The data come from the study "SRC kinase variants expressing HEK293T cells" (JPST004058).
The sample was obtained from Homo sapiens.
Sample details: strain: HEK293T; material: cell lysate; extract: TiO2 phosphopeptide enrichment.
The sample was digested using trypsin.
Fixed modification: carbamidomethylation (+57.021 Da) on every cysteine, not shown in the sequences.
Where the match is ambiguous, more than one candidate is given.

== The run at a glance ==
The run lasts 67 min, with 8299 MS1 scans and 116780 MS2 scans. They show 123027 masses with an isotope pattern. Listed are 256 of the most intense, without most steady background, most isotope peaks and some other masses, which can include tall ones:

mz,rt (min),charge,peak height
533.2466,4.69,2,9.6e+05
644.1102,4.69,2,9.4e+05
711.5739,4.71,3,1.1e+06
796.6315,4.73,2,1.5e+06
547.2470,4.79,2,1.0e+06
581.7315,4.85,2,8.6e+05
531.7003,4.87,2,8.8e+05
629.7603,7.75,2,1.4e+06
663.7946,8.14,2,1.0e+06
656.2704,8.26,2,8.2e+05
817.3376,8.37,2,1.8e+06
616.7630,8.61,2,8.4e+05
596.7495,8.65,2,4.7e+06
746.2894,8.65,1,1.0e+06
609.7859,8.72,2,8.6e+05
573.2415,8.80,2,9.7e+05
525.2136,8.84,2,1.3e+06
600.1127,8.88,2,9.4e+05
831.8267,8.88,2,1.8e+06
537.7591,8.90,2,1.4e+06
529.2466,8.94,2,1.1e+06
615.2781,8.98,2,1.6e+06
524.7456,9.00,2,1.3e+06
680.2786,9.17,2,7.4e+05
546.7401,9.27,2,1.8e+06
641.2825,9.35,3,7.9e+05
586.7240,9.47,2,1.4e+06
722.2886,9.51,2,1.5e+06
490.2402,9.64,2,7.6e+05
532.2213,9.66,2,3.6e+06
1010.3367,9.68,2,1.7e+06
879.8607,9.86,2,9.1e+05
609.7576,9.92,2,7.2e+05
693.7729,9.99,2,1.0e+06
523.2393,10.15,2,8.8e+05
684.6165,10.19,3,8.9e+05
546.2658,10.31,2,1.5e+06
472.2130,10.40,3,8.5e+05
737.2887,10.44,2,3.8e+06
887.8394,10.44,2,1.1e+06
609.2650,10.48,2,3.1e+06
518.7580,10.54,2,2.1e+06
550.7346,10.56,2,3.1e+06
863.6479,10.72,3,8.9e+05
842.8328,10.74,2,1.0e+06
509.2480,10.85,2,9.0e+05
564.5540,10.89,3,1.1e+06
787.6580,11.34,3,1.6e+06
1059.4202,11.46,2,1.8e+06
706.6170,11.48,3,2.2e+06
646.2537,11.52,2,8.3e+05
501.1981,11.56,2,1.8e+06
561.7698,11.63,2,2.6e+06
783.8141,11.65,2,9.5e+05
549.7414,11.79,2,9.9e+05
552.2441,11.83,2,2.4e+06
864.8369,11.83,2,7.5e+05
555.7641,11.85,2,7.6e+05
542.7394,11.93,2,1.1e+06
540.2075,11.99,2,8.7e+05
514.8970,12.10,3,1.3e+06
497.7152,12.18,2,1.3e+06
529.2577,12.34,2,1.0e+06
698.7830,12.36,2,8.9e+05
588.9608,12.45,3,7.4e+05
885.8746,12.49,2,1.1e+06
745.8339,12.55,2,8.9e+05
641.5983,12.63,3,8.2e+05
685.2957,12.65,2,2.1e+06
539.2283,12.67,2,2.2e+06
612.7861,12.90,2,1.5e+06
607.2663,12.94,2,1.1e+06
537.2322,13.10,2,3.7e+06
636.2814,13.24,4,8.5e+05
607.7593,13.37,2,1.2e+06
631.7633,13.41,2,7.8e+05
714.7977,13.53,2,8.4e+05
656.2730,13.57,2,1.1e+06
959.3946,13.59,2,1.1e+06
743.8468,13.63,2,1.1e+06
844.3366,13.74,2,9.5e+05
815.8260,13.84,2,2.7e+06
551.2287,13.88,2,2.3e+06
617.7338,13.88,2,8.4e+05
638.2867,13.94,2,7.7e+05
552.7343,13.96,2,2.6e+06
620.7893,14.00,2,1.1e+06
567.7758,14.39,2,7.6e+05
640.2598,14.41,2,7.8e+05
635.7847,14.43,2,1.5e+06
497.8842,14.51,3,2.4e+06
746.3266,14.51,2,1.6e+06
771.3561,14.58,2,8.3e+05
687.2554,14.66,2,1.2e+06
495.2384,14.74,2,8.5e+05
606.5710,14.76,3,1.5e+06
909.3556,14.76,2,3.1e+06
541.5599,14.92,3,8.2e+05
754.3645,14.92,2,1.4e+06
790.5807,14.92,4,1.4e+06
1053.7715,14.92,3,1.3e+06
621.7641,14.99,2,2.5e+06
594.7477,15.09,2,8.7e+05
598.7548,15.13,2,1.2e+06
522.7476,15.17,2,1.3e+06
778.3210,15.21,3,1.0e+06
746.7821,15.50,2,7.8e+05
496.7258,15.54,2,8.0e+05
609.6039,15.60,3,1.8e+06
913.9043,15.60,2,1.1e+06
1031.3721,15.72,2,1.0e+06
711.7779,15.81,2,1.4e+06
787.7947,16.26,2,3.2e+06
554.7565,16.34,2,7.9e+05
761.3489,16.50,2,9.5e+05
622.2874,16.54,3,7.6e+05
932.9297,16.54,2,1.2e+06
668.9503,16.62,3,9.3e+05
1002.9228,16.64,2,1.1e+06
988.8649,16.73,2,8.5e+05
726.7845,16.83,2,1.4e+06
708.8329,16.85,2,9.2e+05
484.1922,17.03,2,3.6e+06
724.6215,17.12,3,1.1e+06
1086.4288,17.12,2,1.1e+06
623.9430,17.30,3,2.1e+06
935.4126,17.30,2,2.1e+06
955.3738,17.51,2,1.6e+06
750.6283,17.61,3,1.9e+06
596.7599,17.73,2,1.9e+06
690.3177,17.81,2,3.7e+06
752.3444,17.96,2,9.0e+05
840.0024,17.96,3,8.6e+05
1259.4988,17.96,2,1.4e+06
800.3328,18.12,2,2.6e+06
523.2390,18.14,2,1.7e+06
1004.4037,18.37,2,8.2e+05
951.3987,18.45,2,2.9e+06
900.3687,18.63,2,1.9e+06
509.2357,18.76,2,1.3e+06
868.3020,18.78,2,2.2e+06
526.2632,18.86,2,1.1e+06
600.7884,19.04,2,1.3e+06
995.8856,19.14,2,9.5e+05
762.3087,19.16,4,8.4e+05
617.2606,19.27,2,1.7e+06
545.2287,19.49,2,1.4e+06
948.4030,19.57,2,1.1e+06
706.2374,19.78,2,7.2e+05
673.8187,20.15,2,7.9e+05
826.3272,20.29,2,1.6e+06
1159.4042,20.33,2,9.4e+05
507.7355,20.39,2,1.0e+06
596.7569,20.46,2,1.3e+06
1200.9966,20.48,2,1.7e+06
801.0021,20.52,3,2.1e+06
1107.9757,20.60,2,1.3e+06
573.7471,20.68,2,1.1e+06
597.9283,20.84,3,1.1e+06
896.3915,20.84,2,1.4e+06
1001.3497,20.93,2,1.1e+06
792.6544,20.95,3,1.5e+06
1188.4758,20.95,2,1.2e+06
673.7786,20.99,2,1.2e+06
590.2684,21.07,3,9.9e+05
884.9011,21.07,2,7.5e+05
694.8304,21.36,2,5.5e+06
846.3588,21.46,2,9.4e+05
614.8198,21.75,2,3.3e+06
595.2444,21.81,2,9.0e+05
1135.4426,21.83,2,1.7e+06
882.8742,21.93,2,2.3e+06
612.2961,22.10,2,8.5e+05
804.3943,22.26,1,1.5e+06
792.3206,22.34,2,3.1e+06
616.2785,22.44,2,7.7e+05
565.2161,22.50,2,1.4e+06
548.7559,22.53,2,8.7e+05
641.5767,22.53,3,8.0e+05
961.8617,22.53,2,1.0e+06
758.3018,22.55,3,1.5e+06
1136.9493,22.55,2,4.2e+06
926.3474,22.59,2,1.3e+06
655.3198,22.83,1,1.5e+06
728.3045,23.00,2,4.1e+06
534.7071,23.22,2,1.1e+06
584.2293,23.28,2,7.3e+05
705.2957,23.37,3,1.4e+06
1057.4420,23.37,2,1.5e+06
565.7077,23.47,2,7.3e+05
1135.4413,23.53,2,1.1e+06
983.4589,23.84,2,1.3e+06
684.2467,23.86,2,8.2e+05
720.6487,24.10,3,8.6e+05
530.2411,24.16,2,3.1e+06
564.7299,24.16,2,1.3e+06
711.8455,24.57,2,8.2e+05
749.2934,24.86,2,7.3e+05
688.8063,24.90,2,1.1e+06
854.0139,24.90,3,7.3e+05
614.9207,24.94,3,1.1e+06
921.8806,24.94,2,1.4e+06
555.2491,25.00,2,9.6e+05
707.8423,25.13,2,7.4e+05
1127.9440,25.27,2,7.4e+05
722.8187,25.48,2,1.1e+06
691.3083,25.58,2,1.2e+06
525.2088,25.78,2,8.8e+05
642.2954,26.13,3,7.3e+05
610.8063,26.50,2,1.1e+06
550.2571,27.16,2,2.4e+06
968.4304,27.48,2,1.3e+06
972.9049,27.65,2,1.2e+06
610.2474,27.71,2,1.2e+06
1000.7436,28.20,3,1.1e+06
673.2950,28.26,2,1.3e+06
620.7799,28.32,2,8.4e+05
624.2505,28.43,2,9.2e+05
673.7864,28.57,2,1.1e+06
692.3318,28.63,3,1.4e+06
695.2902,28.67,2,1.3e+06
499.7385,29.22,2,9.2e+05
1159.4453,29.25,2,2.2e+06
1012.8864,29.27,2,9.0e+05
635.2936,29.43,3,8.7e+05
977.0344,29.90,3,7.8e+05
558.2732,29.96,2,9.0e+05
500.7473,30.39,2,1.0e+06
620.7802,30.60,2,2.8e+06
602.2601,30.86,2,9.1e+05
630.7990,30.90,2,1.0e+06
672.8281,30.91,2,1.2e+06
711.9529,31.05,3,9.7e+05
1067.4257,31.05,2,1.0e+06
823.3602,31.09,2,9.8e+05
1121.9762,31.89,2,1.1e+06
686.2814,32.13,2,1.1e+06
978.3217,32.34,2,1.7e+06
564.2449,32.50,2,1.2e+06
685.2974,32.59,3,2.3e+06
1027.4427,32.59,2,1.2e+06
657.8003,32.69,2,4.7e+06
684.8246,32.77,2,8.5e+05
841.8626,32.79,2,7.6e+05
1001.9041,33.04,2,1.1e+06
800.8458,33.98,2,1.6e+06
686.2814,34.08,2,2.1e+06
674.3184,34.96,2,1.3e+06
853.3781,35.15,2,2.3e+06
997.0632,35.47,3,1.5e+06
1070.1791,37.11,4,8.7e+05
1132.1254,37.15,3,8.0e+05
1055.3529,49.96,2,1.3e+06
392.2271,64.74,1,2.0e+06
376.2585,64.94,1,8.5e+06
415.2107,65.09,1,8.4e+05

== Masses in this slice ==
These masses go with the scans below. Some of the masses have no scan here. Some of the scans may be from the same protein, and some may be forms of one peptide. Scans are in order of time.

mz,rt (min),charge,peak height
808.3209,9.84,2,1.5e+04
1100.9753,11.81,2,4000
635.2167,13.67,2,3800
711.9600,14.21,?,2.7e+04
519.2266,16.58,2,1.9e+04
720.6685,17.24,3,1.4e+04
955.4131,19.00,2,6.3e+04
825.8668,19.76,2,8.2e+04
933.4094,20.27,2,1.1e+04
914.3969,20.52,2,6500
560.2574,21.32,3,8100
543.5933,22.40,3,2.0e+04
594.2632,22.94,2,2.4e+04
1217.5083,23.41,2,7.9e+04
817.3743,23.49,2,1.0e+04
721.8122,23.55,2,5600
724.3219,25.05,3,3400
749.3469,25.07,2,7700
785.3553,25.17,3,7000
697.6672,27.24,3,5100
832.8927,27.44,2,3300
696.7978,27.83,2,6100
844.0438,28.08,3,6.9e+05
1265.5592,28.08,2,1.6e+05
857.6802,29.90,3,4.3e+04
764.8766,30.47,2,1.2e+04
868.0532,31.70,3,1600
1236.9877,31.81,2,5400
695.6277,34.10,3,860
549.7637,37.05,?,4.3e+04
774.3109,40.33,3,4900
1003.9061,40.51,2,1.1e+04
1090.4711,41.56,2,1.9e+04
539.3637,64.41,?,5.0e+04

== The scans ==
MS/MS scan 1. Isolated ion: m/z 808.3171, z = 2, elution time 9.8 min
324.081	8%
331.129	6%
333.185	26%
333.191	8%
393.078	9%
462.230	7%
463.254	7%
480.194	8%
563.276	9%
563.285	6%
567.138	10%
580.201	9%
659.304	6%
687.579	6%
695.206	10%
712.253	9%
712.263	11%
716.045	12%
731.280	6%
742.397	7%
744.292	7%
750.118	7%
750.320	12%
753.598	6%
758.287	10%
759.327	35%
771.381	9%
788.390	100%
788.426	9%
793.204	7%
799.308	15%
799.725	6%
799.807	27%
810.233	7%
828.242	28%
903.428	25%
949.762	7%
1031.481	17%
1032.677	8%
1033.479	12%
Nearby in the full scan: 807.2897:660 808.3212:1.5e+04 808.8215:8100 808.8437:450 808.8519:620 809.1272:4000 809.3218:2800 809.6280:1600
Peptide: ENSS[Phospho]SQDPQTEGTR
ID confidence: 0.40
Close rivals: ENSSS[Phospho]QDPQTEGTR (0.30); ENS[Phospho]SSQDPQTEGTR (0.25)
Protein: Poliovirus receptor (PVR, P15151)
Labelled peaks (top candidate): 331.129 (b3) | 333.191 (y3) | 462.230 (y4) | 563.276 (y5) | 567.138 (b5-H2O) | 695.206 (b6-H2O) | 759.327 (precursor-H3PO4 2+) | 788.390 (y7) | 799.308 (precursor-H2O 2+) | 799.807 (precursor-NH3 2+) | 810.233 (b7-H2O) | 828.242 (b7) | 903.428 (y8) | 1031.481 (y9)

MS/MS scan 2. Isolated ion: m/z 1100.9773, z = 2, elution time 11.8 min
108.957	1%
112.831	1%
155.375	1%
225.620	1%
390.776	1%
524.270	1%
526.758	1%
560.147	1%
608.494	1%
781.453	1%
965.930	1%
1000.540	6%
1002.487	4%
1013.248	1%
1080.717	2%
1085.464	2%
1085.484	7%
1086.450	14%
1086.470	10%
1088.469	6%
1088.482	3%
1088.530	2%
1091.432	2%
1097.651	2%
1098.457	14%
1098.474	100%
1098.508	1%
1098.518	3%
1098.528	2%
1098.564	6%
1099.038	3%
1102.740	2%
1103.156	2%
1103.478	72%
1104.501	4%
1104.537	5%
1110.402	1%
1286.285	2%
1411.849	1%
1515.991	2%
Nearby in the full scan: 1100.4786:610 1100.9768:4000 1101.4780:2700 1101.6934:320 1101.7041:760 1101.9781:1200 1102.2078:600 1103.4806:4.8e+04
Peptide: no confident match

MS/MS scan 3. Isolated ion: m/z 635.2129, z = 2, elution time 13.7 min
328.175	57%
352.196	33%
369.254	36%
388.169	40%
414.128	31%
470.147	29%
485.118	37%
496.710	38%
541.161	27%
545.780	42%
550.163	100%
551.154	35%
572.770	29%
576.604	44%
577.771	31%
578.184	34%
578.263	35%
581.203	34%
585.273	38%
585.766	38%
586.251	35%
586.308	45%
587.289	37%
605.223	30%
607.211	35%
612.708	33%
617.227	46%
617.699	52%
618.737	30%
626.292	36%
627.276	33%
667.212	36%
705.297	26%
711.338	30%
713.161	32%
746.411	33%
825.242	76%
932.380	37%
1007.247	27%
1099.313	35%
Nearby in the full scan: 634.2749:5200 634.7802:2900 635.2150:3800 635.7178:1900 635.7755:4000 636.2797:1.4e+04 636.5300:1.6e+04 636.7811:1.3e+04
Peptide: GICNCSY[Phospho]CR
ID confidence: 0.98
Close rivals: none close
Protein: Cell division cycle-associated 7-like protein (CDCA7L, Q96GN5)
Labelled peaks: 388.169 (internal ICN) | 470.147 (y6 2+) | 541.161 (y7-H2O 2+) | 550.163 (y7 2+) | 578.184 (y3) | 605.223 (b5) | 825.242 (y5) | 1099.313 (y7)

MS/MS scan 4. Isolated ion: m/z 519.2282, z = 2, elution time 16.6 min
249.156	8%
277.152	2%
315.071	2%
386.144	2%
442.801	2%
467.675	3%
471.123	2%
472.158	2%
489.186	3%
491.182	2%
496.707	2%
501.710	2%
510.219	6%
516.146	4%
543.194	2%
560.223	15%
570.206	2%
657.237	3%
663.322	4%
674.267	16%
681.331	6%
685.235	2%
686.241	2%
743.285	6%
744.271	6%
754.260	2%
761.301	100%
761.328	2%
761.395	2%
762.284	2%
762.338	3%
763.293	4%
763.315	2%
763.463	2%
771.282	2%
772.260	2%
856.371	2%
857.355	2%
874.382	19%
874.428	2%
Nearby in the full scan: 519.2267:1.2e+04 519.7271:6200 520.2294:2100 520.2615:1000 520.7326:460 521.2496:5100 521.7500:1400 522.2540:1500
Peptide: YLSNAY[Phospho]AR
ID confidence: 0.99
Close rivals: none close
Protein: Chloride intracellular channel protein 1 (CLIC1, O00299)
Labelled peaks: 277.152 (b2) | 472.158 (y3-NH3) | 489.186 (y3) | 510.219 (precursor-H2O 2+) | 516.146 (internal SNAY[Phospho]) | 543.194 (y4-NH3) | 560.223 (y4) | 657.237 (y5-NH3) | 674.267 (y5) | 743.285 (y6-H2O) | 744.271 (y6-NH3) | 761.301 (y6) | 856.371 (y7-H2O) | 857.355 (y7-NH3) | 874.382 (y7)

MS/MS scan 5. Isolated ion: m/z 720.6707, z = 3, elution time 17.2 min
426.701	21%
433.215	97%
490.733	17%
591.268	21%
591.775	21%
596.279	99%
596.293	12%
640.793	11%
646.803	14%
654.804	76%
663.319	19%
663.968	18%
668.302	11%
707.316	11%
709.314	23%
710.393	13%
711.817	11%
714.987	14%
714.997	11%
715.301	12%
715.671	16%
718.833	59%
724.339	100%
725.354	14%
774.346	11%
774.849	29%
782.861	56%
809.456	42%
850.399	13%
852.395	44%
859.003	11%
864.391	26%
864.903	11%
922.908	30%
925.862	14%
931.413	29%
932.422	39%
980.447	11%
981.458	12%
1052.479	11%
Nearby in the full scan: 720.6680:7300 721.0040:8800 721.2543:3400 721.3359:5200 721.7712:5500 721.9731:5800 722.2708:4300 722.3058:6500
Peptide: QYVNEAFQAGAMTCLICIA
ID confidence: 0.75
Close rivals: something unlisted (0.25)
Protein: NF-X1-type zinc finger protein NFXL1 (NFXL1, Q6ZNB6), if the peptide is right
Labelled peaks: 714.997 (precursor-NH3 3+) | 850.399 (y7) | 852.395 (b7) | 980.447 (b8) | 981.458 (y8) | 1052.479 (y9)

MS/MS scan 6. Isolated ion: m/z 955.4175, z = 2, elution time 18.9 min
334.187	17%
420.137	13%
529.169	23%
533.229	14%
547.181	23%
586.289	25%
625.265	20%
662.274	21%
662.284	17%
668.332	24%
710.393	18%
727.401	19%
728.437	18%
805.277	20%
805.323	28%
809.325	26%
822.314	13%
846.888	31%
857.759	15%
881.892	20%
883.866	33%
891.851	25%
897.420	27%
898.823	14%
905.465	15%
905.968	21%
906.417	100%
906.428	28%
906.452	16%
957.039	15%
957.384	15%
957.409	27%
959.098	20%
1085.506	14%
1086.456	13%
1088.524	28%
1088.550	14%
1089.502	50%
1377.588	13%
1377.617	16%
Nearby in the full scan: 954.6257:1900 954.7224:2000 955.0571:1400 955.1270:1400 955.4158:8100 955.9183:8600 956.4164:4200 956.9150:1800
Peptide: FQEQECPPS[Phospho]PEPTRK
ID confidence: 0.85
Close rivals: something unlisted (0.15)
Protein: Ras-related protein R-Ras2 (RRAS2, P62070)
Labelled peaks: 533.229 (b4) | 547.181 (internal EQEC) | 662.274 (b5) | 710.393 (y6-NH3) | 727.401 (y6) | 805.277 (b6-NH3) | 809.325 (y13-NH3 2+) | 822.314 (b6) | 881.892 (y14 2+) | 906.428 (precursor-H3PO4 2+) | 1088.524 (y9) | 1377.588 (y11)

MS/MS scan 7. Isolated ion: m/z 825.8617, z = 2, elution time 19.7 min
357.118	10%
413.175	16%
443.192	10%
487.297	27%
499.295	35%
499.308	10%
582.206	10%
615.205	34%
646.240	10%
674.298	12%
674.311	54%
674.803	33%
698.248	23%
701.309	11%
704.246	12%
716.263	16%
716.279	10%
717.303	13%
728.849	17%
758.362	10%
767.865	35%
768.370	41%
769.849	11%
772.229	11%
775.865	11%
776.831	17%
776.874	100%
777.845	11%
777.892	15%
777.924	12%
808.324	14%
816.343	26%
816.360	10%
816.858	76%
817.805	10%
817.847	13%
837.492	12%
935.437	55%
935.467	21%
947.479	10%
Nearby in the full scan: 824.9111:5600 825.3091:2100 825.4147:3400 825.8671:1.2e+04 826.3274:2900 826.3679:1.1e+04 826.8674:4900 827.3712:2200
Peptide: ESSPNSNPATS[Phospho]PGGIR
ID confidence: 0.55
Close rivals: something unlisted (0.45)
Protein: 5'-AMP-activated protein kinase subunit gamma-2 (PRKAG2, Q9UGJ0), if the peptide is right
Labelled peaks: 413.175 (internal PNSN) | 499.295 (y5) | 674.311 (y13 2+) | 716.279 (b7) | 776.874 (precursor-H3PO4 2+) | 816.858 (precursor-H2O 2+) | 935.437 (y9)

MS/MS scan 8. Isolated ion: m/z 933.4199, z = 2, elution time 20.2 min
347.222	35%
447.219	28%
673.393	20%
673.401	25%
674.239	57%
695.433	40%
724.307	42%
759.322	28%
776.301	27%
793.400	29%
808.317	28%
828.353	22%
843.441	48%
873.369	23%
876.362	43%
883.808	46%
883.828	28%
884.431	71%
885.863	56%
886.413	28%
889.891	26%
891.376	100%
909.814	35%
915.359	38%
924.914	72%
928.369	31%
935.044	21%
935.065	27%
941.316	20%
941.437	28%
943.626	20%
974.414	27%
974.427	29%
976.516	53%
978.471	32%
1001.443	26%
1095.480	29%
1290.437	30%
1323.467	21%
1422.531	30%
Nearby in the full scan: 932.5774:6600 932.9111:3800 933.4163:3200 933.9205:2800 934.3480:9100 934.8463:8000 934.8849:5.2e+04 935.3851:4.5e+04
Peptide: KTSGLS[Phospho]SSPST[Phospho]PTQVTK
ID confidence: 0.20
Close rivals: KTSGLS[Phospho]SSPS[Phospho]TPTQVTK (0.20); KTSGLSS[Phospho]SPST[Phospho]PTQVTK (0.10); KTSGLSS[Phospho]SPS[Phospho]TPTQVTK (0.10); something unlisted (0.40)
Protein: 5'-AMP-activated protein kinase subunit gamma-2 (PRKAG2, Q9UGJ0), if the peptide is right
Labelled peaks (top candidate): 347.222 (y3) | 673.393 (y6) | 828.353 (b8) | 843.441 (y8-H3PO4) | 884.431 (precursor-H3PO4 2+) | 924.914 (precursor-NH3 2+) | 941.437 (y8) | 1095.480 (b11-H3PO4)

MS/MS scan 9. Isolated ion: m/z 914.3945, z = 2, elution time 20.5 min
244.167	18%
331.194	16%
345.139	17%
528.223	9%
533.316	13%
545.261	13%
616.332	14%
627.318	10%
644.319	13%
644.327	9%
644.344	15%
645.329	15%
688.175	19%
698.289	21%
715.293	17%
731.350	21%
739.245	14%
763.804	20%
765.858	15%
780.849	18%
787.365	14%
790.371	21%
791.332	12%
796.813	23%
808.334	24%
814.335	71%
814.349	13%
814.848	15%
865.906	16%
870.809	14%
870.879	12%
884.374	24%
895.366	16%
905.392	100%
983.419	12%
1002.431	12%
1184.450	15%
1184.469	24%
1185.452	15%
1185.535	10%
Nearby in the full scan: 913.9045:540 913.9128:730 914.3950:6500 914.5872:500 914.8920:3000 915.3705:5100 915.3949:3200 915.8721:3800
Peptide: SITDQVSDSSPY[Phospho]HSPK
ID confidence: 0.98
Close rivals: none close
Protein: Paired box protein Pax-9 (PAX9, P55771)
Labelled peaks: 244.167 (y2) | 331.194 (y3) | 345.139 (internal TDQ) | 528.223 (b5-NH3) | 545.261 (b5) | 616.332 (a6) | 644.327 (b6) | 731.350 (b7) | 763.804 (y13 2+) | 808.334 (y6) | 814.335 (y14 2+) | 870.879 (y15 2+) | 895.366 (y7) | 905.392 (precursor-H2O 2+) | 1002.431 (b10-H2O) | 1184.469 (y10)

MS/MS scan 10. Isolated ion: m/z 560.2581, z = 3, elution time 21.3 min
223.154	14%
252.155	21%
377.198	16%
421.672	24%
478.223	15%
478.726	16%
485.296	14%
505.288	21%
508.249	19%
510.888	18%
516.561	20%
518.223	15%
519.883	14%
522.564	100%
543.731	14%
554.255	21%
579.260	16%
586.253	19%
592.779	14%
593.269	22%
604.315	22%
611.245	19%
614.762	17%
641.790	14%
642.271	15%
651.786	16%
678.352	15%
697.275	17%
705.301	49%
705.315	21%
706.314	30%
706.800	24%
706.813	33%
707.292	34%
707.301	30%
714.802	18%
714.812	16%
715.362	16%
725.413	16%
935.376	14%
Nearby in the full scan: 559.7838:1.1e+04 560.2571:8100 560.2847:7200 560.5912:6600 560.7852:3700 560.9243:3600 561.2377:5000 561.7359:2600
Peptide: IHQESELHSY[Phospho]LSR
ID confidence: 0.90
Close rivals: none close
Protein: E3 ubiquitin-protein ligase CHIP (STUB1, Q9UNE7)
Labelled peaks: 223.154 (a2) | 478.223 (y7 2+) | 478.726 (b8-H2O 2+) | 508.249 (b4) | 522.564 (y12 3+) | 554.255 (precursor-H2O 3+) | 586.253 (y9 2+) | 642.271 (y10-NH3 2+) | 705.301 (y5) | 706.314 (b6-H2O) | 707.301 (b6-NH3) | 714.812 (y11 2+)

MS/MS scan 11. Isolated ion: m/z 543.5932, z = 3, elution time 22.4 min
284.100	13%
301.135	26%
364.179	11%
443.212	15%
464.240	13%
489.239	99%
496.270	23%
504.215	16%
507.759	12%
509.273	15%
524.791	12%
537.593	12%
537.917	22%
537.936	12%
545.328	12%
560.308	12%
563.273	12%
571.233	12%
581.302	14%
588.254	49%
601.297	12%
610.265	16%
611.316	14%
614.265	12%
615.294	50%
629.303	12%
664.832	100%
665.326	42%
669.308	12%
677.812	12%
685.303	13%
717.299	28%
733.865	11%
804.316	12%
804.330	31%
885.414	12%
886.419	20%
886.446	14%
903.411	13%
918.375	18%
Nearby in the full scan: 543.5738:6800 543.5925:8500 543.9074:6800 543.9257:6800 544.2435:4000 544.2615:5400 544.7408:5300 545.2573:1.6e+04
Peptide: YHVSEKPY[Phospho]GIVEK
ID confidence: 0.90
Close rivals: none close
Protein: NADH dehydrogenase [ubiquinone] 1 beta subcomplex subunit 6 (NDUFB6, O95139)
Labelled peaks: 301.135 (b2) | 364.179 (b6-NH3 2+) | 443.212 (y7 2+) | 489.239 (y12 3+) | 537.593 (precursor-H2O 3+) | 537.917 (precursor-NH3 3+) | 545.328 (y5) | 563.273 (y9-NH3 2+) | 571.233 (b9 2+) | 610.265 (internal PY[Phospho]GIV) | 615.294 (y10 2+) | 664.832 (y11 2+) | 885.414 (y7)

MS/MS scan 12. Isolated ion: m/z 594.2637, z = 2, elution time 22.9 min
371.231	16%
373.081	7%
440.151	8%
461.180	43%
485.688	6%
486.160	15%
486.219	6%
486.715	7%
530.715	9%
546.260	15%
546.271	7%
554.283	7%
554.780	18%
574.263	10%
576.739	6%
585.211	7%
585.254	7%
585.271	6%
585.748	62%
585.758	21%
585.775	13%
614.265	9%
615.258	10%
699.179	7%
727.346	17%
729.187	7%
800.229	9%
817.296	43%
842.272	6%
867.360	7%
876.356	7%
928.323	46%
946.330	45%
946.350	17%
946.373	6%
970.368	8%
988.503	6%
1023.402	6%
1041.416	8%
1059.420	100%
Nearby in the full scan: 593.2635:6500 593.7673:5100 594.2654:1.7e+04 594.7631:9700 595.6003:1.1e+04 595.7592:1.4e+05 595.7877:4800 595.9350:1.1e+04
Peptide: KLEY[Phospho]IY[Phospho]AK
ID confidence: 0.99
Close rivals: none close
Protein: MAX gene-associated protein (MGA, Q8IWI9)
Labelled peaks: 371.231 (b3) | 373.081 (internal EY[Phospho]) | 461.180 (y3) | 485.688 (b6 2+) | 486.160 (internal LEY[Phospho]) | 574.263 (y4) | 585.254 (precursor-H2O 2+) | 585.748 (precursor-NH3 2+) | 614.265 (b4) | 727.346 (b5) | 817.296 (y5) | 928.323 (y6-H2O) | 946.330 (y6) | 970.368 (b6) | 1023.402 (b7-H2O) | 1041.416 (b7) | 1059.420 (y7)

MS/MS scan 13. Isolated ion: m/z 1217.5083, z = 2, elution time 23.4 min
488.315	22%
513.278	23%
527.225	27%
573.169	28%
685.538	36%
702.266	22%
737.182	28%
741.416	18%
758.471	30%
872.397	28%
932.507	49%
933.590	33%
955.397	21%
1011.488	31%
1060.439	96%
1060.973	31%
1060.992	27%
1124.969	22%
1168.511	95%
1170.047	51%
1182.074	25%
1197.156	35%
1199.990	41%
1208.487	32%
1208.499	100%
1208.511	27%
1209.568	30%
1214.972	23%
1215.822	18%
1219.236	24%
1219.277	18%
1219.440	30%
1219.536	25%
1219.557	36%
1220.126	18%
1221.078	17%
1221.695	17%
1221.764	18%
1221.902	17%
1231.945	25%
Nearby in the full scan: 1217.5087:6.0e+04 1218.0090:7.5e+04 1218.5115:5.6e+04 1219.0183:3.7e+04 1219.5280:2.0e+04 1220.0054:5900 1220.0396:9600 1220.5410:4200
Peptide: WQPDTEEEY[Phospho]EDSSGNVVNKK
ID confidence: 0.55
Close rivals: something unlisted (0.45)
Protein: Splicing factor 3A subunit 3 (SF3A3, Q12874), if the peptide is right
Labelled peaks: 488.315 (y4) | 527.225 (b4) | 741.416 (y7-NH3) | 932.507 (y9) | 1060.439 (y18 2+) | 1168.511 (precursor-H3PO4 2+) | 1208.499 (precursor-H2O 2+)

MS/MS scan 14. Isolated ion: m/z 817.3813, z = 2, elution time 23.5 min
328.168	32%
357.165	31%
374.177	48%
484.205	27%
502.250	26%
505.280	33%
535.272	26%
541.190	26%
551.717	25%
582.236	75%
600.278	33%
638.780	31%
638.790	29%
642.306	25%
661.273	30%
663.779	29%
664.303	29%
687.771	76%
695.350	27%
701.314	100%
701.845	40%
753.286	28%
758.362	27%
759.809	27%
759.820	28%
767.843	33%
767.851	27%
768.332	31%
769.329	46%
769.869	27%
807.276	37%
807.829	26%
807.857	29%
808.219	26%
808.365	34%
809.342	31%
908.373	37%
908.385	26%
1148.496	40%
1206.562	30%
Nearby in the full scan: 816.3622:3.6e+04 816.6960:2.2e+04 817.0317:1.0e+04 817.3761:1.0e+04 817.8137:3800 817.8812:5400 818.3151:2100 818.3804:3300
Peptide: VKEESSY[Phospho]ILESNR
ID confidence: 0.50
Close rivals: something unlisted (0.50)
Protein: Protein RUFY3 (RUFY3, Q7L099), if the peptide is right
Labelled peaks: 642.306 (b6-H2O) | 664.303 (b11-H2O 2+) | 767.843 (y12 2+) | 808.365 (precursor-H2O 2+) | 1148.496 (y9)

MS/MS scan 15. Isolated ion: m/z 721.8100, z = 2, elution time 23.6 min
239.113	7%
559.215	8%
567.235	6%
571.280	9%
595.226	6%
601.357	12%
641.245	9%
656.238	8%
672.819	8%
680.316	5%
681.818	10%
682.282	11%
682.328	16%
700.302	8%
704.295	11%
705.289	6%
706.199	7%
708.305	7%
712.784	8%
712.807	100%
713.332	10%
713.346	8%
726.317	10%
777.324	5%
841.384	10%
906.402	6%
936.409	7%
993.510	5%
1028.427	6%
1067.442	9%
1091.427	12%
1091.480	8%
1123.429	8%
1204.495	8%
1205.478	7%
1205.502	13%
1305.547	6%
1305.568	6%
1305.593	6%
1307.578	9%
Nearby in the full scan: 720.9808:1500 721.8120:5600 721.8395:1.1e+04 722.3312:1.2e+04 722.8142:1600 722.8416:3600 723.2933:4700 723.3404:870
Peptide: HTIY[Phospho]INNMNDK
ID confidence: 0.99
Close rivals: none close
Protein: U2 small nuclear ribonucleoprotein B'' (SNRPB2, P08579)
Labelled peaks: 239.113 (b2) | 595.226 (b4) | 672.819 (precursor-H3PO4 2+) | 680.316 (a5) | 708.305 (b5) | 712.807 (precursor-H2O 2+) | 936.409 (b7) | 1067.442 (b8) | 1091.427 (y8) | 1204.495 (y9) | 1305.547 (y10)

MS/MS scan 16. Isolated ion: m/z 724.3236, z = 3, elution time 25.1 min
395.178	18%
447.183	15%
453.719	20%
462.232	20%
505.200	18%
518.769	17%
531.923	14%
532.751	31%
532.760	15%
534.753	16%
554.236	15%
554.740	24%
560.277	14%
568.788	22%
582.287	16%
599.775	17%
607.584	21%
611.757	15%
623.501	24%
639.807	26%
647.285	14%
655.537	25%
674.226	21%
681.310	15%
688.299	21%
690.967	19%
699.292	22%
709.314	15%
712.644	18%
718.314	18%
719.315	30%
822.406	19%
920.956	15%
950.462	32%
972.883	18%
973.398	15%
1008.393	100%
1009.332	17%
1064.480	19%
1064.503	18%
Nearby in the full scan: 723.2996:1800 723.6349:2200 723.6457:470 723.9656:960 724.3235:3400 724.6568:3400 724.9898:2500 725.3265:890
Peptide: LLEAHEEQNVDSY[Phospho]TESVK
ID confidence: 0.85
Close rivals: something unlisted (0.15)
Protein: Alpha-soluble NSF attachment protein (NAPA, P54920)
Labelled peaks: 447.183 (y7 2+) | 532.751 (b9 2+) | 554.236 (y9 2+) | 582.287 (b10 2+) | 639.807 (b11 2+) | 718.314 (precursor-H2O 3+) | 822.406 (b7) | 950.462 (b8) | 972.883 (y16 2+) | 1008.393 (y8) | 1064.503 (b9)

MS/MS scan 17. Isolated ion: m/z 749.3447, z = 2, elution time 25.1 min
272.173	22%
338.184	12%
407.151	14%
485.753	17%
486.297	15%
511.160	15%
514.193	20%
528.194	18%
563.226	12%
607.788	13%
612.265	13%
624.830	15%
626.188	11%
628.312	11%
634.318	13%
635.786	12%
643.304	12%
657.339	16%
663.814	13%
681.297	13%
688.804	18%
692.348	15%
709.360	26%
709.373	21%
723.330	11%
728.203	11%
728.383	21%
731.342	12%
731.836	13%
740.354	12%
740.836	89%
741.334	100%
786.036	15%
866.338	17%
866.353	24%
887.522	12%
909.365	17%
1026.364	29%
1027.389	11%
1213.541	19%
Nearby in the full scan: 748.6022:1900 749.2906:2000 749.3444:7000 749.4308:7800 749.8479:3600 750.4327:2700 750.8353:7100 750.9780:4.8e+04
Peptide: NGLY[Phospho]EIENGRPR
ID confidence: 0.90
Close rivals: none close
Protein: ADP-ribose pyrophosphatase, mitochondrial (NUDT9, Q9BW91)
Labelled peaks: 272.173 (y2) | 485.753 (y8 2+) | 511.160 (b4-NH3) | 528.194 (b4) | 663.814 (y10 2+) | 728.383 (y6) | 740.354 (precursor-H2O 2+) | 740.836 (precursor-NH3 2+) | 741.334 (precursor-NH3 2+ iso1) | 1213.541 (y9)

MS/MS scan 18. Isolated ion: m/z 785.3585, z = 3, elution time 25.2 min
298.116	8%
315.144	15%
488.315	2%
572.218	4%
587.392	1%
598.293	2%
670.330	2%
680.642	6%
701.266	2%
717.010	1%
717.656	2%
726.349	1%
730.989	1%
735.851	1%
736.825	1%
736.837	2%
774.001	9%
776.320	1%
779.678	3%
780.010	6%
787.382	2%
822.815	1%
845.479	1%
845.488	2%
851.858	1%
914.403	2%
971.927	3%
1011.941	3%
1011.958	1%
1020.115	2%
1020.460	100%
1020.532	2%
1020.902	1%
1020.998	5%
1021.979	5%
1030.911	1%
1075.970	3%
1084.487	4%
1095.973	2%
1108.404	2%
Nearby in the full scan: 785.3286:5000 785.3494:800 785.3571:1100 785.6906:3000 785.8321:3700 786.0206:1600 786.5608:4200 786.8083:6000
Peptide: WQPDTEEEYEDSSGNVVNKK
ID confidence: 0.90
Close rivals: none close
Protein: Splicing factor 3A subunit 3 (SF3A3, Q12874)
Labelled peaks: 298.116 (b2-NH3) | 315.144 (b2) | 488.315 (y4) | 572.218 (internal PDTEE) | 587.392 (y5) | 670.330 (y12 2+) | 680.642 (y18 3+) | 701.266 (internal PDTEEE) | 726.349 (y13-NH3 2+) | 779.678 (precursor-NH3 3+) | 780.010 (precursor-NH3 3+ iso1) | 845.488 (y8) | 914.403 (y16 2+) | 971.927 (y17 2+) | 1011.941 (y18-NH3 2+) | 1020.460 (y18 2+) | 1075.970 (y19-NH3 2+) | 1084.487 (y19 2+) | 1095.973 (b19-NH3 2+)

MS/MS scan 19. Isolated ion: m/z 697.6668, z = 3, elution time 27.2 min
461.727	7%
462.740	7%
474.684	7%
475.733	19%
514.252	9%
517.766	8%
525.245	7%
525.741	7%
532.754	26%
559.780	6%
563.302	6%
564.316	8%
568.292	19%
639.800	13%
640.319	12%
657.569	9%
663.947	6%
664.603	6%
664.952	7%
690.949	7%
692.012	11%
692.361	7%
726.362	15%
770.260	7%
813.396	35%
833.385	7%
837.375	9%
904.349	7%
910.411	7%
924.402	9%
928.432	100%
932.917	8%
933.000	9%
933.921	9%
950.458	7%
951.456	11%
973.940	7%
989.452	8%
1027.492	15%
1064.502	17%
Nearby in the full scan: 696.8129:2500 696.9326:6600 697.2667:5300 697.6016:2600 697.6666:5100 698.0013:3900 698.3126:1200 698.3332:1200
Compared with scan 16, the neutral mass is about 79.97 Da lighter. Shared peaks include that scan's b8, b9, b9 2+ and b11 2+. Moved by the same mass, divided by the ion's charge: that scan's y8 to 928.432, y9 2+ to 514.252, y16 2+ to 932.917.
Peptide: LLEAHEEQNVDSYTESVK
ID confidence: 0.99
Close rivals: none close
Protein: Alpha-soluble NSF attachment protein (NAPA, P54920)
Labelled peaks: 475.733 (b8 2+) | 514.252 (y9 2+) | 532.754 (b9 2+) | 563.302 (y5) | 564.316 (b5) | 639.800 (b11 2+) | 726.362 (y6) | 813.396 (y7) | 910.411 (y8-H2O) | 924.402 (y16-NH3 2+) | 928.432 (y8) | 932.917 (y16 2+) | 950.458 (b8) | 989.452 (y17 2+) | 1027.492 (y9) | 1064.502 (b9)

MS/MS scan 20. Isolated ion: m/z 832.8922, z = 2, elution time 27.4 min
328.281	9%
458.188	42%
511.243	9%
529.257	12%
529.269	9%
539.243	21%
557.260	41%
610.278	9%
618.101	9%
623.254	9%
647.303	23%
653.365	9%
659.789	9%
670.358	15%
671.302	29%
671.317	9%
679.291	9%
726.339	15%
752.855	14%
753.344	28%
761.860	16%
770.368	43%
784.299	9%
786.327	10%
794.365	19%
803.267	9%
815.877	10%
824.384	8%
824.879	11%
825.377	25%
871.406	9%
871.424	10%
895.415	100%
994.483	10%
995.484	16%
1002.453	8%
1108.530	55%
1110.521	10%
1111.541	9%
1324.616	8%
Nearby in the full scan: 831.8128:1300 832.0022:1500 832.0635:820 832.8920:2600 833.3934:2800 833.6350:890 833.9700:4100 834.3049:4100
Peptide: AAAEDVNVTFEDQQK
ID confidence: 0.99
Close rivals: none close
Protein: Prefoldin subunit 4 (PFDN4, Q9NQP4)
Labelled peaks: 458.188 (b5) | 539.243 (b6-H2O) | 557.260 (b6) | 647.303 (y5) | 671.302 (b7) | 726.339 (y12 2+) | 752.855 (y13-H2O 2+) | 753.344 (b8-NH3) | 761.860 (y13 2+) | 770.368 (b8) | 794.365 (y6) | 824.384 (precursor-NH3 2+) | 824.879 (precursor-NH3 2+ iso1) | 871.424 (b9) | 895.415 (y7) | 994.483 (y8) | 1108.530 (y9)

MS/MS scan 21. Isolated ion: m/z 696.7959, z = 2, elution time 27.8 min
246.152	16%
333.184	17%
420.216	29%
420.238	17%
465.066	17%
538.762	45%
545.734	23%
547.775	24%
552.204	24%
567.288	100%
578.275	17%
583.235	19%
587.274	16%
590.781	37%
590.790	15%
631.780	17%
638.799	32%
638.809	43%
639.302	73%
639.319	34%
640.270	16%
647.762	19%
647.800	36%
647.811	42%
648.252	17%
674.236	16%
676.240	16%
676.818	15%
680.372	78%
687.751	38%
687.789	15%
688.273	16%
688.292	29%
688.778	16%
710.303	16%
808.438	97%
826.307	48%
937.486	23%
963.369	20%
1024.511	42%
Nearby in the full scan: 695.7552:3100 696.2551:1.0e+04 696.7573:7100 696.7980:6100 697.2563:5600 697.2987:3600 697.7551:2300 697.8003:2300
Peptide: NSS[Phospho]SEQLFSSAR
ID confidence: 0.55
Close rivals: NS[Phospho]SSEQLFSSAR (0.40)
Protein: Cell division cycle-associated 7-like protein (CDCA7L, Q96GN5)
Labelled peaks (top candidate): 246.152 (y2) | 333.184 (y3) | 420.216 (y4) | 567.288 (y5) | 590.781 (y11-H3PO4 2+) | 647.800 (precursor-H3PO4 2+) | 680.372 (y6) | 687.789 (precursor-H2O 2+) | 688.273 (precursor-NH3 2+) | 688.778 (precursor-NH3 2+ iso1) | 808.438 (y7) | 826.307 (b7) | 937.486 (y8) | 1024.511 (y9)

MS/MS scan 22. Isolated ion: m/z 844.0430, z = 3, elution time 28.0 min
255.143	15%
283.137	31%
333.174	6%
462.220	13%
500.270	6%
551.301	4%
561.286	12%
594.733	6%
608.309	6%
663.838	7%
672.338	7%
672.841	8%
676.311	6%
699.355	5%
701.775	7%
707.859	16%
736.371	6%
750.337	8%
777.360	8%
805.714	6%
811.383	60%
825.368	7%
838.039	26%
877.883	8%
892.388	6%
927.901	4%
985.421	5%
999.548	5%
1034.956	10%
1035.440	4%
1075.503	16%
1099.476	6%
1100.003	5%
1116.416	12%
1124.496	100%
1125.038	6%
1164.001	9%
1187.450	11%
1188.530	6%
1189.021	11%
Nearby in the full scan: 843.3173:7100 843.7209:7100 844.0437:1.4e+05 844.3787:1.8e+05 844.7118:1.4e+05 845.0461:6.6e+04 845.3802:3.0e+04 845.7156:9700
Peptide: GPGAPGLAHLQESQAGS[Phospho]DTDVEEGK
ID confidence: 0.99
Close rivals: none close
Protein: Mediator of DNA damage checkpoint protein 1 (MDC1, Q14676)
Labelled peaks: 283.137 (b4) | 333.174 (y3) | 462.220 (y4) | 500.270 (b11 2+) | 561.286 (y5) | 608.309 (b13 2+) | 663.838 (b14-NH3 2+) | 672.338 (b14 2+) | 672.841 (b14 2+ iso1) | 676.311 (y6) | 699.355 (b15-NH3 2+) | 701.775 (y13 2+) | 707.859 (b15 2+) | 736.371 (b16 2+) | 777.360 (y7) | 811.383 (precursor-H3PO4 3+) | 838.039 (precursor-H2O 3+) | 892.388 (y8) | 927.901 (b19 2+) | 985.421 (b20 2+) | 999.548 (b11) | 1034.956 (b21 2+) | 1075.503 (y21-H3PO4 2+) | 1099.476 (b22 2+) | 1116.416 (y10) | 1124.496 (y21 2+) | 1164.001 (b23 2+) | 1187.450 (y11) | 1188.530 (y23 2+)

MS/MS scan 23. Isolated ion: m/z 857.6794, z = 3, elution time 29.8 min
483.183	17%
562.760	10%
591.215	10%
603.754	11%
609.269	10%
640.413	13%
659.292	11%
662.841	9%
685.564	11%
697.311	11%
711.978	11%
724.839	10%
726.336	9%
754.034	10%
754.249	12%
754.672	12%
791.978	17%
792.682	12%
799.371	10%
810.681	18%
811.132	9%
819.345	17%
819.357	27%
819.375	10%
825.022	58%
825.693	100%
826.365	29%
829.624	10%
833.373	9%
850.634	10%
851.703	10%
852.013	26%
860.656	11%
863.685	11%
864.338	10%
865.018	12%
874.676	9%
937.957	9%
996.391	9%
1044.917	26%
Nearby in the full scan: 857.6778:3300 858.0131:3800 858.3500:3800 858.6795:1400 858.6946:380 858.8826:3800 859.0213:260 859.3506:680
Peptide: unknown

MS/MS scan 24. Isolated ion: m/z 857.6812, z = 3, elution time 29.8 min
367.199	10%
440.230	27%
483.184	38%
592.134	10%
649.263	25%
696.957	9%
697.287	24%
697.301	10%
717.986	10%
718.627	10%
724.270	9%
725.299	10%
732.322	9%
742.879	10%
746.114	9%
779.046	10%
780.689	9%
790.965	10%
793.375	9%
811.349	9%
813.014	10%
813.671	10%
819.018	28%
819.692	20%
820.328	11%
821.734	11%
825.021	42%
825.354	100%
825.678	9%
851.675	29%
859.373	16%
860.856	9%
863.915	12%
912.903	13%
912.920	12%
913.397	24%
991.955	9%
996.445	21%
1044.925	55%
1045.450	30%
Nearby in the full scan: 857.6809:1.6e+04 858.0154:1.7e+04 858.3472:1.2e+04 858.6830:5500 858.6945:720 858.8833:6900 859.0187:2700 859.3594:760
Peptide: LSTT[Phospho]PS[Phospho]PTSS[Phospho]LHEDGVEDFRR
ID confidence: 0.15
Close rivals: LSTT[Phospho]PS[Phospho]PTS[Phospho]SLHEDGVEDFRR (0.15); LS[Phospho]TTPS[Phospho]PTSS[Phospho]LHEDGVEDFRR (0.10); LS[Phospho]TTPS[Phospho]PTS[Phospho]SLHEDGVEDFRR (0.10); something unlisted (0.50)
Protein: TOX high mobility group box family member 4 (TOX4, O94842), if the peptide is right
Labelled peaks (top candidate): 483.184 (b4) | 649.263 (b6-H3PO4) | 825.021 (precursor-H3PO4 3+) | 825.354 (precursor-H3PO4 3+ iso1) | 851.675 (precursor-H2O 3+) | 863.915 (y15-H3PO4 2+) | 912.903 (y15 2+) | 913.397 (y15 2+ iso1) | 1044.925 (y17 2+)

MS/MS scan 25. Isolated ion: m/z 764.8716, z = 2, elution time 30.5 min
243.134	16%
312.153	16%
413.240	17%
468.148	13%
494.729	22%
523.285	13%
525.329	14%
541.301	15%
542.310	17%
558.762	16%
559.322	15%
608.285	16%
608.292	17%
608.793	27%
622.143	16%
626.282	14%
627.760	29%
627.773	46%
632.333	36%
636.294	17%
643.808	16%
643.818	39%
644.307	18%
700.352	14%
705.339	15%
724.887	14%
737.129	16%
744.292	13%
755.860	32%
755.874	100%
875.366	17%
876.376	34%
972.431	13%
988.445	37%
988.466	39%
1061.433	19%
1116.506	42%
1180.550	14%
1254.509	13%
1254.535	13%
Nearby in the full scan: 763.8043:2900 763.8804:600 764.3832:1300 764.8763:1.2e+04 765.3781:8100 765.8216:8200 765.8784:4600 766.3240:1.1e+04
Peptide: ELAVQIY[Phospho]EEARK
ID confidence: 0.99
Close rivals: none close
Protein: ATP-dependent RNA helicase DDX3X (DDX3X, O00571) (or a close relative)
Labelled peaks: 243.134 (b2) | 413.240 (b4) | 494.729 (y7 2+) | 523.285 (b5-H2O) | 541.301 (b5) | 558.762 (y8 2+) | 608.292 (y9 2+) | 632.333 (y5) | 643.808 (y10 2+) | 644.307 (y10 2+ iso1) | 700.352 (y11 2+) | 755.874 (precursor-H2O 2+) | 875.366 (y6) | 988.445 (y7) | 1116.506 (y8)

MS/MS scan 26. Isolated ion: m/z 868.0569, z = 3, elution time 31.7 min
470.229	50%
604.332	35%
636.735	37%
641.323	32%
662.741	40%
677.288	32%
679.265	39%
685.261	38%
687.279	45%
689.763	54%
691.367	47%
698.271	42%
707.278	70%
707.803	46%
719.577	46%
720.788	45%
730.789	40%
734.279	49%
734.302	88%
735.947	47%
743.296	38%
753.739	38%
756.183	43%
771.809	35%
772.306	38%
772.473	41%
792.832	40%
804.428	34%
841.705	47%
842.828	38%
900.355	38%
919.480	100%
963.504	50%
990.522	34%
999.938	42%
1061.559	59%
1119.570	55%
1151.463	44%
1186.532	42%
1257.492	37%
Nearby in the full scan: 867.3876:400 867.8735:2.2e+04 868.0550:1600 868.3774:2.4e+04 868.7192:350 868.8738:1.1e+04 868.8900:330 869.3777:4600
Peptide: TEY[Phospho]FAQHEQGAAAGAADISTLDQK
ID confidence: 0.80
Close rivals: T[Phospho]EYFAQHEQGAAAGAADISTLDQK (0.05)
Protein: HAUS augmin-like complex subunit 7 (HAUS7, Q99871)
Labelled peaks (top candidate): 604.332 (y5) | 662.741 (b11-H2O 2+) | 691.367 (y6) | 698.271 (b12-H2O 2+) | 707.278 (b12 2+) | 734.279 (b13-NH3 2+) | 919.480 (y8) | 990.522 (y9) | 999.938 (b19 2+) | 1061.559 (y10) | 1186.532 (y22 2+)

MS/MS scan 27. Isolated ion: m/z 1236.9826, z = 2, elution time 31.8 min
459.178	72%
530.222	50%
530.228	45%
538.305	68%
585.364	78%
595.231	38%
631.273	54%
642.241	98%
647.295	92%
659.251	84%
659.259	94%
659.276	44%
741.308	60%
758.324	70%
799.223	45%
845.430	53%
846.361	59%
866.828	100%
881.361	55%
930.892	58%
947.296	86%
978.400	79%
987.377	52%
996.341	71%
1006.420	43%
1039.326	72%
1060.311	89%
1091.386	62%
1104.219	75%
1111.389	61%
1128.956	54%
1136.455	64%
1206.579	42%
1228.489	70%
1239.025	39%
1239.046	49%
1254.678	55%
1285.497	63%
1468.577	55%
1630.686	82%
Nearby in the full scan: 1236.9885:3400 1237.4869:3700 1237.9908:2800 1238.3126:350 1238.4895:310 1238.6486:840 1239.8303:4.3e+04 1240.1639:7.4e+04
Peptide: NSQEAEVSCPFIDNTY[Phospho]SCSGK
ID confidence: 0.60
Close rivals: NSQEAEVSCPFIDNTYS[Phospho]CSGK (0.15); NSQEAEVSCPFIDNTYSCS[Phospho]GK (0.10)
Protein: RanBP-type and C3HC4-type zinc finger-containing protein 1 (RBCK1, Q9BYM8)
Labelled peaks (top candidate): 459.178 (b4) | 530.222 (b5) | 642.241 (b6-NH3) | 659.259 (b6) | 741.308 (b7-NH3) | 758.324 (b7) | 987.377 (b9-H2O) | 996.341 (y8) | 1111.389 (y9) | 1136.455 (y19 2+) | 1228.489 (precursor-NH3 2+) | 1468.577 (y12)

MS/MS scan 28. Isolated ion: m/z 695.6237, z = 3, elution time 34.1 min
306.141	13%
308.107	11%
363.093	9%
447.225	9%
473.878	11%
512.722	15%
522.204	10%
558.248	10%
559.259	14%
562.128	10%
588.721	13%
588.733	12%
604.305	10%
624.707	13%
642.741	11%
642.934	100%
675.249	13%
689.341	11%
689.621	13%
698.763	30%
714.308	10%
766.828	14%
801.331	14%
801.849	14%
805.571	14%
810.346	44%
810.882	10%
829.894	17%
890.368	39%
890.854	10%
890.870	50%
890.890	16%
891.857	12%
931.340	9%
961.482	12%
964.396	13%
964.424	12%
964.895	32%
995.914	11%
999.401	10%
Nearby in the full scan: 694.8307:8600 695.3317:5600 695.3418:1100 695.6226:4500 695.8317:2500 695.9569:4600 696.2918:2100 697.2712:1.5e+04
Peptide: SAFCSDKLDEY[Phospho]LENEGK
ID confidence: 0.99
Close rivals: none close
Protein: MAX gene-associated protein (MGA, Q8IWI9)
Labelled peaks: 306.141 (b3) | 363.093 (internal CSD) | 447.225 (y4) | 512.722 (b9 2+) | 522.204 (y8-H2O 2+) | 558.248 (y5-H2O) | 588.721 (y9 2+) | 642.934 (y15 3+) | 689.341 (y6) | 689.621 (precursor-H2O 3+) | 698.763 (b11 2+) | 766.828 (y12 2+) | 801.331 (y13-H2O 2+) | 810.346 (y13 2+) | 890.368 (y14 2+) | 890.870 (y14 2+ iso1) | 999.401 (y16 2+)

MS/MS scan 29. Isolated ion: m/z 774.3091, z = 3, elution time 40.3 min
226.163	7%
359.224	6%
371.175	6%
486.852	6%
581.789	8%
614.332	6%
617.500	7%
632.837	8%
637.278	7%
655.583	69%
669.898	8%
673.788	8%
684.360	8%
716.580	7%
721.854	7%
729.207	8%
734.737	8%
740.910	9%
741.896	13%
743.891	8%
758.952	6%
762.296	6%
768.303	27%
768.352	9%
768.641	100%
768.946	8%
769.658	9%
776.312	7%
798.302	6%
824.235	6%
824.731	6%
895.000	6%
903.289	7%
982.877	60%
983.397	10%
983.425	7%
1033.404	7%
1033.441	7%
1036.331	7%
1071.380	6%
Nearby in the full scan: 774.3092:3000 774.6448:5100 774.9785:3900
Peptide: QEVPSWLENMAY[Phospho]EHHY[Phospho]K
ID confidence: 0.55
Close rivals: something unlisted (0.45)
Protein: ATP-dependent RNA helicase DDX3X (DDX3X, O00571) (or a close relative), if the peptide is right
Labelled peaks: 655.583 (y14 3+) | 768.303 (precursor-H2O 3+) | 768.641 (precursor-NH3 3+) | 982.877 (y14 2+) | 1036.331 (y6)

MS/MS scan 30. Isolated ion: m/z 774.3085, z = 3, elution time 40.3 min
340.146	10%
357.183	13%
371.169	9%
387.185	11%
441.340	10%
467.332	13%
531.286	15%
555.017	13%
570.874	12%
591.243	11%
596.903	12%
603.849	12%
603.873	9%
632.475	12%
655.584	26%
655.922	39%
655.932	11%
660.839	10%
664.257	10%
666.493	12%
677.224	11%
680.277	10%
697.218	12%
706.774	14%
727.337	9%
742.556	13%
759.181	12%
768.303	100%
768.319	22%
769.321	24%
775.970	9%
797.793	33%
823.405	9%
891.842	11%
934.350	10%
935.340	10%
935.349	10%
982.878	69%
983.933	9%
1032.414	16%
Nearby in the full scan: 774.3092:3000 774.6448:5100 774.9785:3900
Peptide: QEVPSWLENMAY[Phospho]EHHY[Phospho]K
ID confidence: 0.90
Close rivals: none close
Protein: ATP-dependent RNA helicase DDX3X (DDX3X, O00571) (or a close relative)
Labelled peaks: 340.146 (b3-NH3) | 357.183 (b3) | 371.169 (internal PSW) | 655.584 (y14 3+) | 655.922 (y14 3+ iso1) | 664.257 (y4) | 727.337 (b6) | 768.303 (precursor-H2O 3+) | 797.793 (y11 2+) | 823.405 (b7-NH3) | 934.350 (y13 2+) | 982.878 (y14 2+) | 1032.414 (y15 2+)

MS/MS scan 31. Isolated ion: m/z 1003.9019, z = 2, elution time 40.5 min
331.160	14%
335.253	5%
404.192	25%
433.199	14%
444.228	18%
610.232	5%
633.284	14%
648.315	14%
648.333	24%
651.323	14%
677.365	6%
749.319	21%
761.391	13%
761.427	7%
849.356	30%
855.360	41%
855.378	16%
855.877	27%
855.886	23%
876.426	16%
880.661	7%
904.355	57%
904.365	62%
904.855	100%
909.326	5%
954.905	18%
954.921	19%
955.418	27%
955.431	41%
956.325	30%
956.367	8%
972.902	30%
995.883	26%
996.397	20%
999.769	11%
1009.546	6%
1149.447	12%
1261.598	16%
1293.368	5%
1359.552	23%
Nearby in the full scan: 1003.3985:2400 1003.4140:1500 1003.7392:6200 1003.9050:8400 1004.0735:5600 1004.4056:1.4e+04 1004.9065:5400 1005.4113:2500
Peptide: AQPFGFIDS[Phospho]DTDAEEER
ID confidence: 0.98
Close rivals: none close
Protein: Mediator of DNA damage checkpoint protein 1 (MDC1, Q14676)
Labelled peaks: 433.199 (y3) | 444.228 (b4) | 633.284 (y5) | 648.315 (b6) | 761.391 (b7) | 849.356 (y7) | 855.360 (y15-H3PO4 2+) | 876.426 (b8) | 904.355 (y15 2+) | 904.855 (y15 2+ iso1) | 954.921 (precursor-H3PO4 2+) | 955.418 (precursor-H3PO4 2+ iso1) | 955.431 (precursor-H3PO4 2+ iso1)

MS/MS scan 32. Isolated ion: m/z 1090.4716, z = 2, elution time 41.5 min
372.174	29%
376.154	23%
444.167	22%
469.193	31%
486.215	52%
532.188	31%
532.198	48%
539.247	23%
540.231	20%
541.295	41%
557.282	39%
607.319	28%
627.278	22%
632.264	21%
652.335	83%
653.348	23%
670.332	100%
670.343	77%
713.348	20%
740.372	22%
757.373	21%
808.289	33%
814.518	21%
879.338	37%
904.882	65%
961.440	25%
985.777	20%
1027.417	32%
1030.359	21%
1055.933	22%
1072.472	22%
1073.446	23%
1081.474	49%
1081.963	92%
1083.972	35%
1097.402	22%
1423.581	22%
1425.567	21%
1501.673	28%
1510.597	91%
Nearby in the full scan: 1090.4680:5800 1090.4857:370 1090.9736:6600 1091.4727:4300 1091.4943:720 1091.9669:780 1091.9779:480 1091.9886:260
Peptide: EELNAISGPNEFAEFY[Phospho]NR
ID confidence: 0.99
Close rivals: none close
Protein: Splicing factor 3A subunit 3 (SF3A3, Q12874)
Labelled peaks: 372.174 (b3) | 469.193 (b4-NH3) | 486.215 (b4) | 532.188 (y3) | 539.247 (b5-H2O) | 540.231 (b5-NH3) | 652.335 (b6-H2O) | 670.343 (b6) | 757.373 (b7) | 808.289 (y5) | 879.338 (y6) | 904.882 (y15 2+) | 961.440 (y16 2+) | 1081.474 (precursor-H2O 2+) | 1081.963 (precursor-NH3 2+) | 1423.581 (y11) | 1501.673 (b14) | 1510.597 (y12)

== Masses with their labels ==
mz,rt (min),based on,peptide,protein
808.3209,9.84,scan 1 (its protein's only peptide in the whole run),ENSS[Phospho]SQDPQTEGTR (site uncertain),PVR (rests on one peptide)
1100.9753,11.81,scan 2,unassigned,-
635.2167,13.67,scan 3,GICNCSY[Phospho]CR,CDCA7L
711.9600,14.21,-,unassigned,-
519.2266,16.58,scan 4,YLSNAY[Phospho]AR,CLIC1
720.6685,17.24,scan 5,QYVNEAFQAGAMTCLICIA (uncertain),"NFXL1, if the peptide is right"
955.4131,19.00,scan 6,FQEQECPPS[Phospho]PEPTRK,RRAS2
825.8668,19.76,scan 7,ESSPNSNPATS[Phospho]PGGIR (uncertain),"PRKAG2, if the peptide is right"
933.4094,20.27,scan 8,KTSGLS[Phospho]SSPST[Phospho]PTQVTK (only a guess),"PRKAG2, if the peptide is right"
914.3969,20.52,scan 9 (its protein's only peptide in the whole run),SITDQVSDSSPY[Phospho]HSPK,PAX9 (rests on one peptide)
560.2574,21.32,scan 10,IHQESELHSY[Phospho]LSR,STUB1
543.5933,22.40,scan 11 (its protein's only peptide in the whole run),YHVSEKPY[Phospho]GIVEK,NDUFB6 (rests on one peptide)
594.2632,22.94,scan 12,KLEY[Phospho]IY[Phospho]AK,MGA
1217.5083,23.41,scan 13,WQPDTEEEY[Phospho]EDSSGNVVNKK (uncertain),"SF3A3, if the peptide is right"
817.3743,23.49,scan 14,VKEESSY[Phospho]ILESNR (uncertain),"RUFY3, if the peptide is right"
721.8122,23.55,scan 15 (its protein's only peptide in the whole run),HTIY[Phospho]INNMNDK,SNRPB2 (rests on one peptide)
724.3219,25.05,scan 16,LLEAHEEQNVDSY[Phospho]TESVK,NAPA
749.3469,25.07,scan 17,NGLY[Phospho]EIENGRPR,NUDT9
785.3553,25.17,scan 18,WQPDTEEEYEDSSGNVVNKK,SF3A3
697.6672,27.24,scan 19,LLEAHEEQNVDSYTESVK,NAPA
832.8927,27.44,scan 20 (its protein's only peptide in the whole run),AAAEDVNVTFEDQQK,PFDN4 (rests on one peptide)
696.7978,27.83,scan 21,NSS[Phospho]SEQLFSSAR (site uncertain),CDCA7L
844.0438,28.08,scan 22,GPGAPGLAHLQESQAGS[Phospho]DTDVEEGK,MDC1
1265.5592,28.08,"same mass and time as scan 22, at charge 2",GPGAPGLAHLQESQAGS[Phospho]DTDVEEGK,MDC1
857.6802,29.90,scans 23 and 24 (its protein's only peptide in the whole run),LSTT[Phospho]PS[Phospho]PTSS[Phospho]LHEDGVEDFRR (only a guess),"TOX4, if the peptide is right (rests on one peptide)"
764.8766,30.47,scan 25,ELAVQIY[Phospho]EEARK,DDX3X (or a close relative)
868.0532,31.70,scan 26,TEY[Phospho]FAQHEQGAAAGAADISTLDQK (site uncertain),HAUS7
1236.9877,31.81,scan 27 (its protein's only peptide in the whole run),NSQEAEVSCPFIDNTY[Phospho]SCSGK (site uncertain),RBCK1 (rests on one peptide)
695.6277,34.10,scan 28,SAFCSDKLDEY[Phospho]LENEGK,MGA
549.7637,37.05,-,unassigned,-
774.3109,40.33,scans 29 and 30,QEVPSWLENMAY[Phospho]EHHY[Phospho]K,DDX3X (or a close relative)
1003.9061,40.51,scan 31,AQPFGFIDS[Phospho]DTDAEEER,MDC1
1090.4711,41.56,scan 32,EELNAISGPNEFAEFY[Phospho]NR,SF3A3
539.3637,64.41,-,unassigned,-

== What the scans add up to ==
- Scans 3 and 21: 2 peptides of Cell division cycle-associated 7-like protein (CDCA7L, Q96GN5). These scans cover residues 160-171 and 408-416 of its 454 residues.
- Scans 12 and 28: 2 peptides of MAX gene-associated protein (MGA, Q8IWI9). These scans cover residues 820-836 and 2513-2520 of its 3065 residues.
- Scans 18 and 32: 2 peptides of Splicing factor 3A subunit 3 (SF3A3, Q12874). These scans cover residues 70-87 and 471-490 of its 501 residues. Scan 13 may belong here too.
- Scans 22 and 31: 2 peptides of Mediator of DNA damage checkpoint protein 1 (MDC1, Q14676). These scans cover residues 321-337 and 360-384 of its 2089 residues.
- Scans 25 and 30: 2 peptides of ATP-dependent RNA helicase DDX3X (DDX3X, O00571). These scans cover residues 277-288 and 565-581 of its 662 residues. Each could also come from a close relative. Scan 29 may belong here too.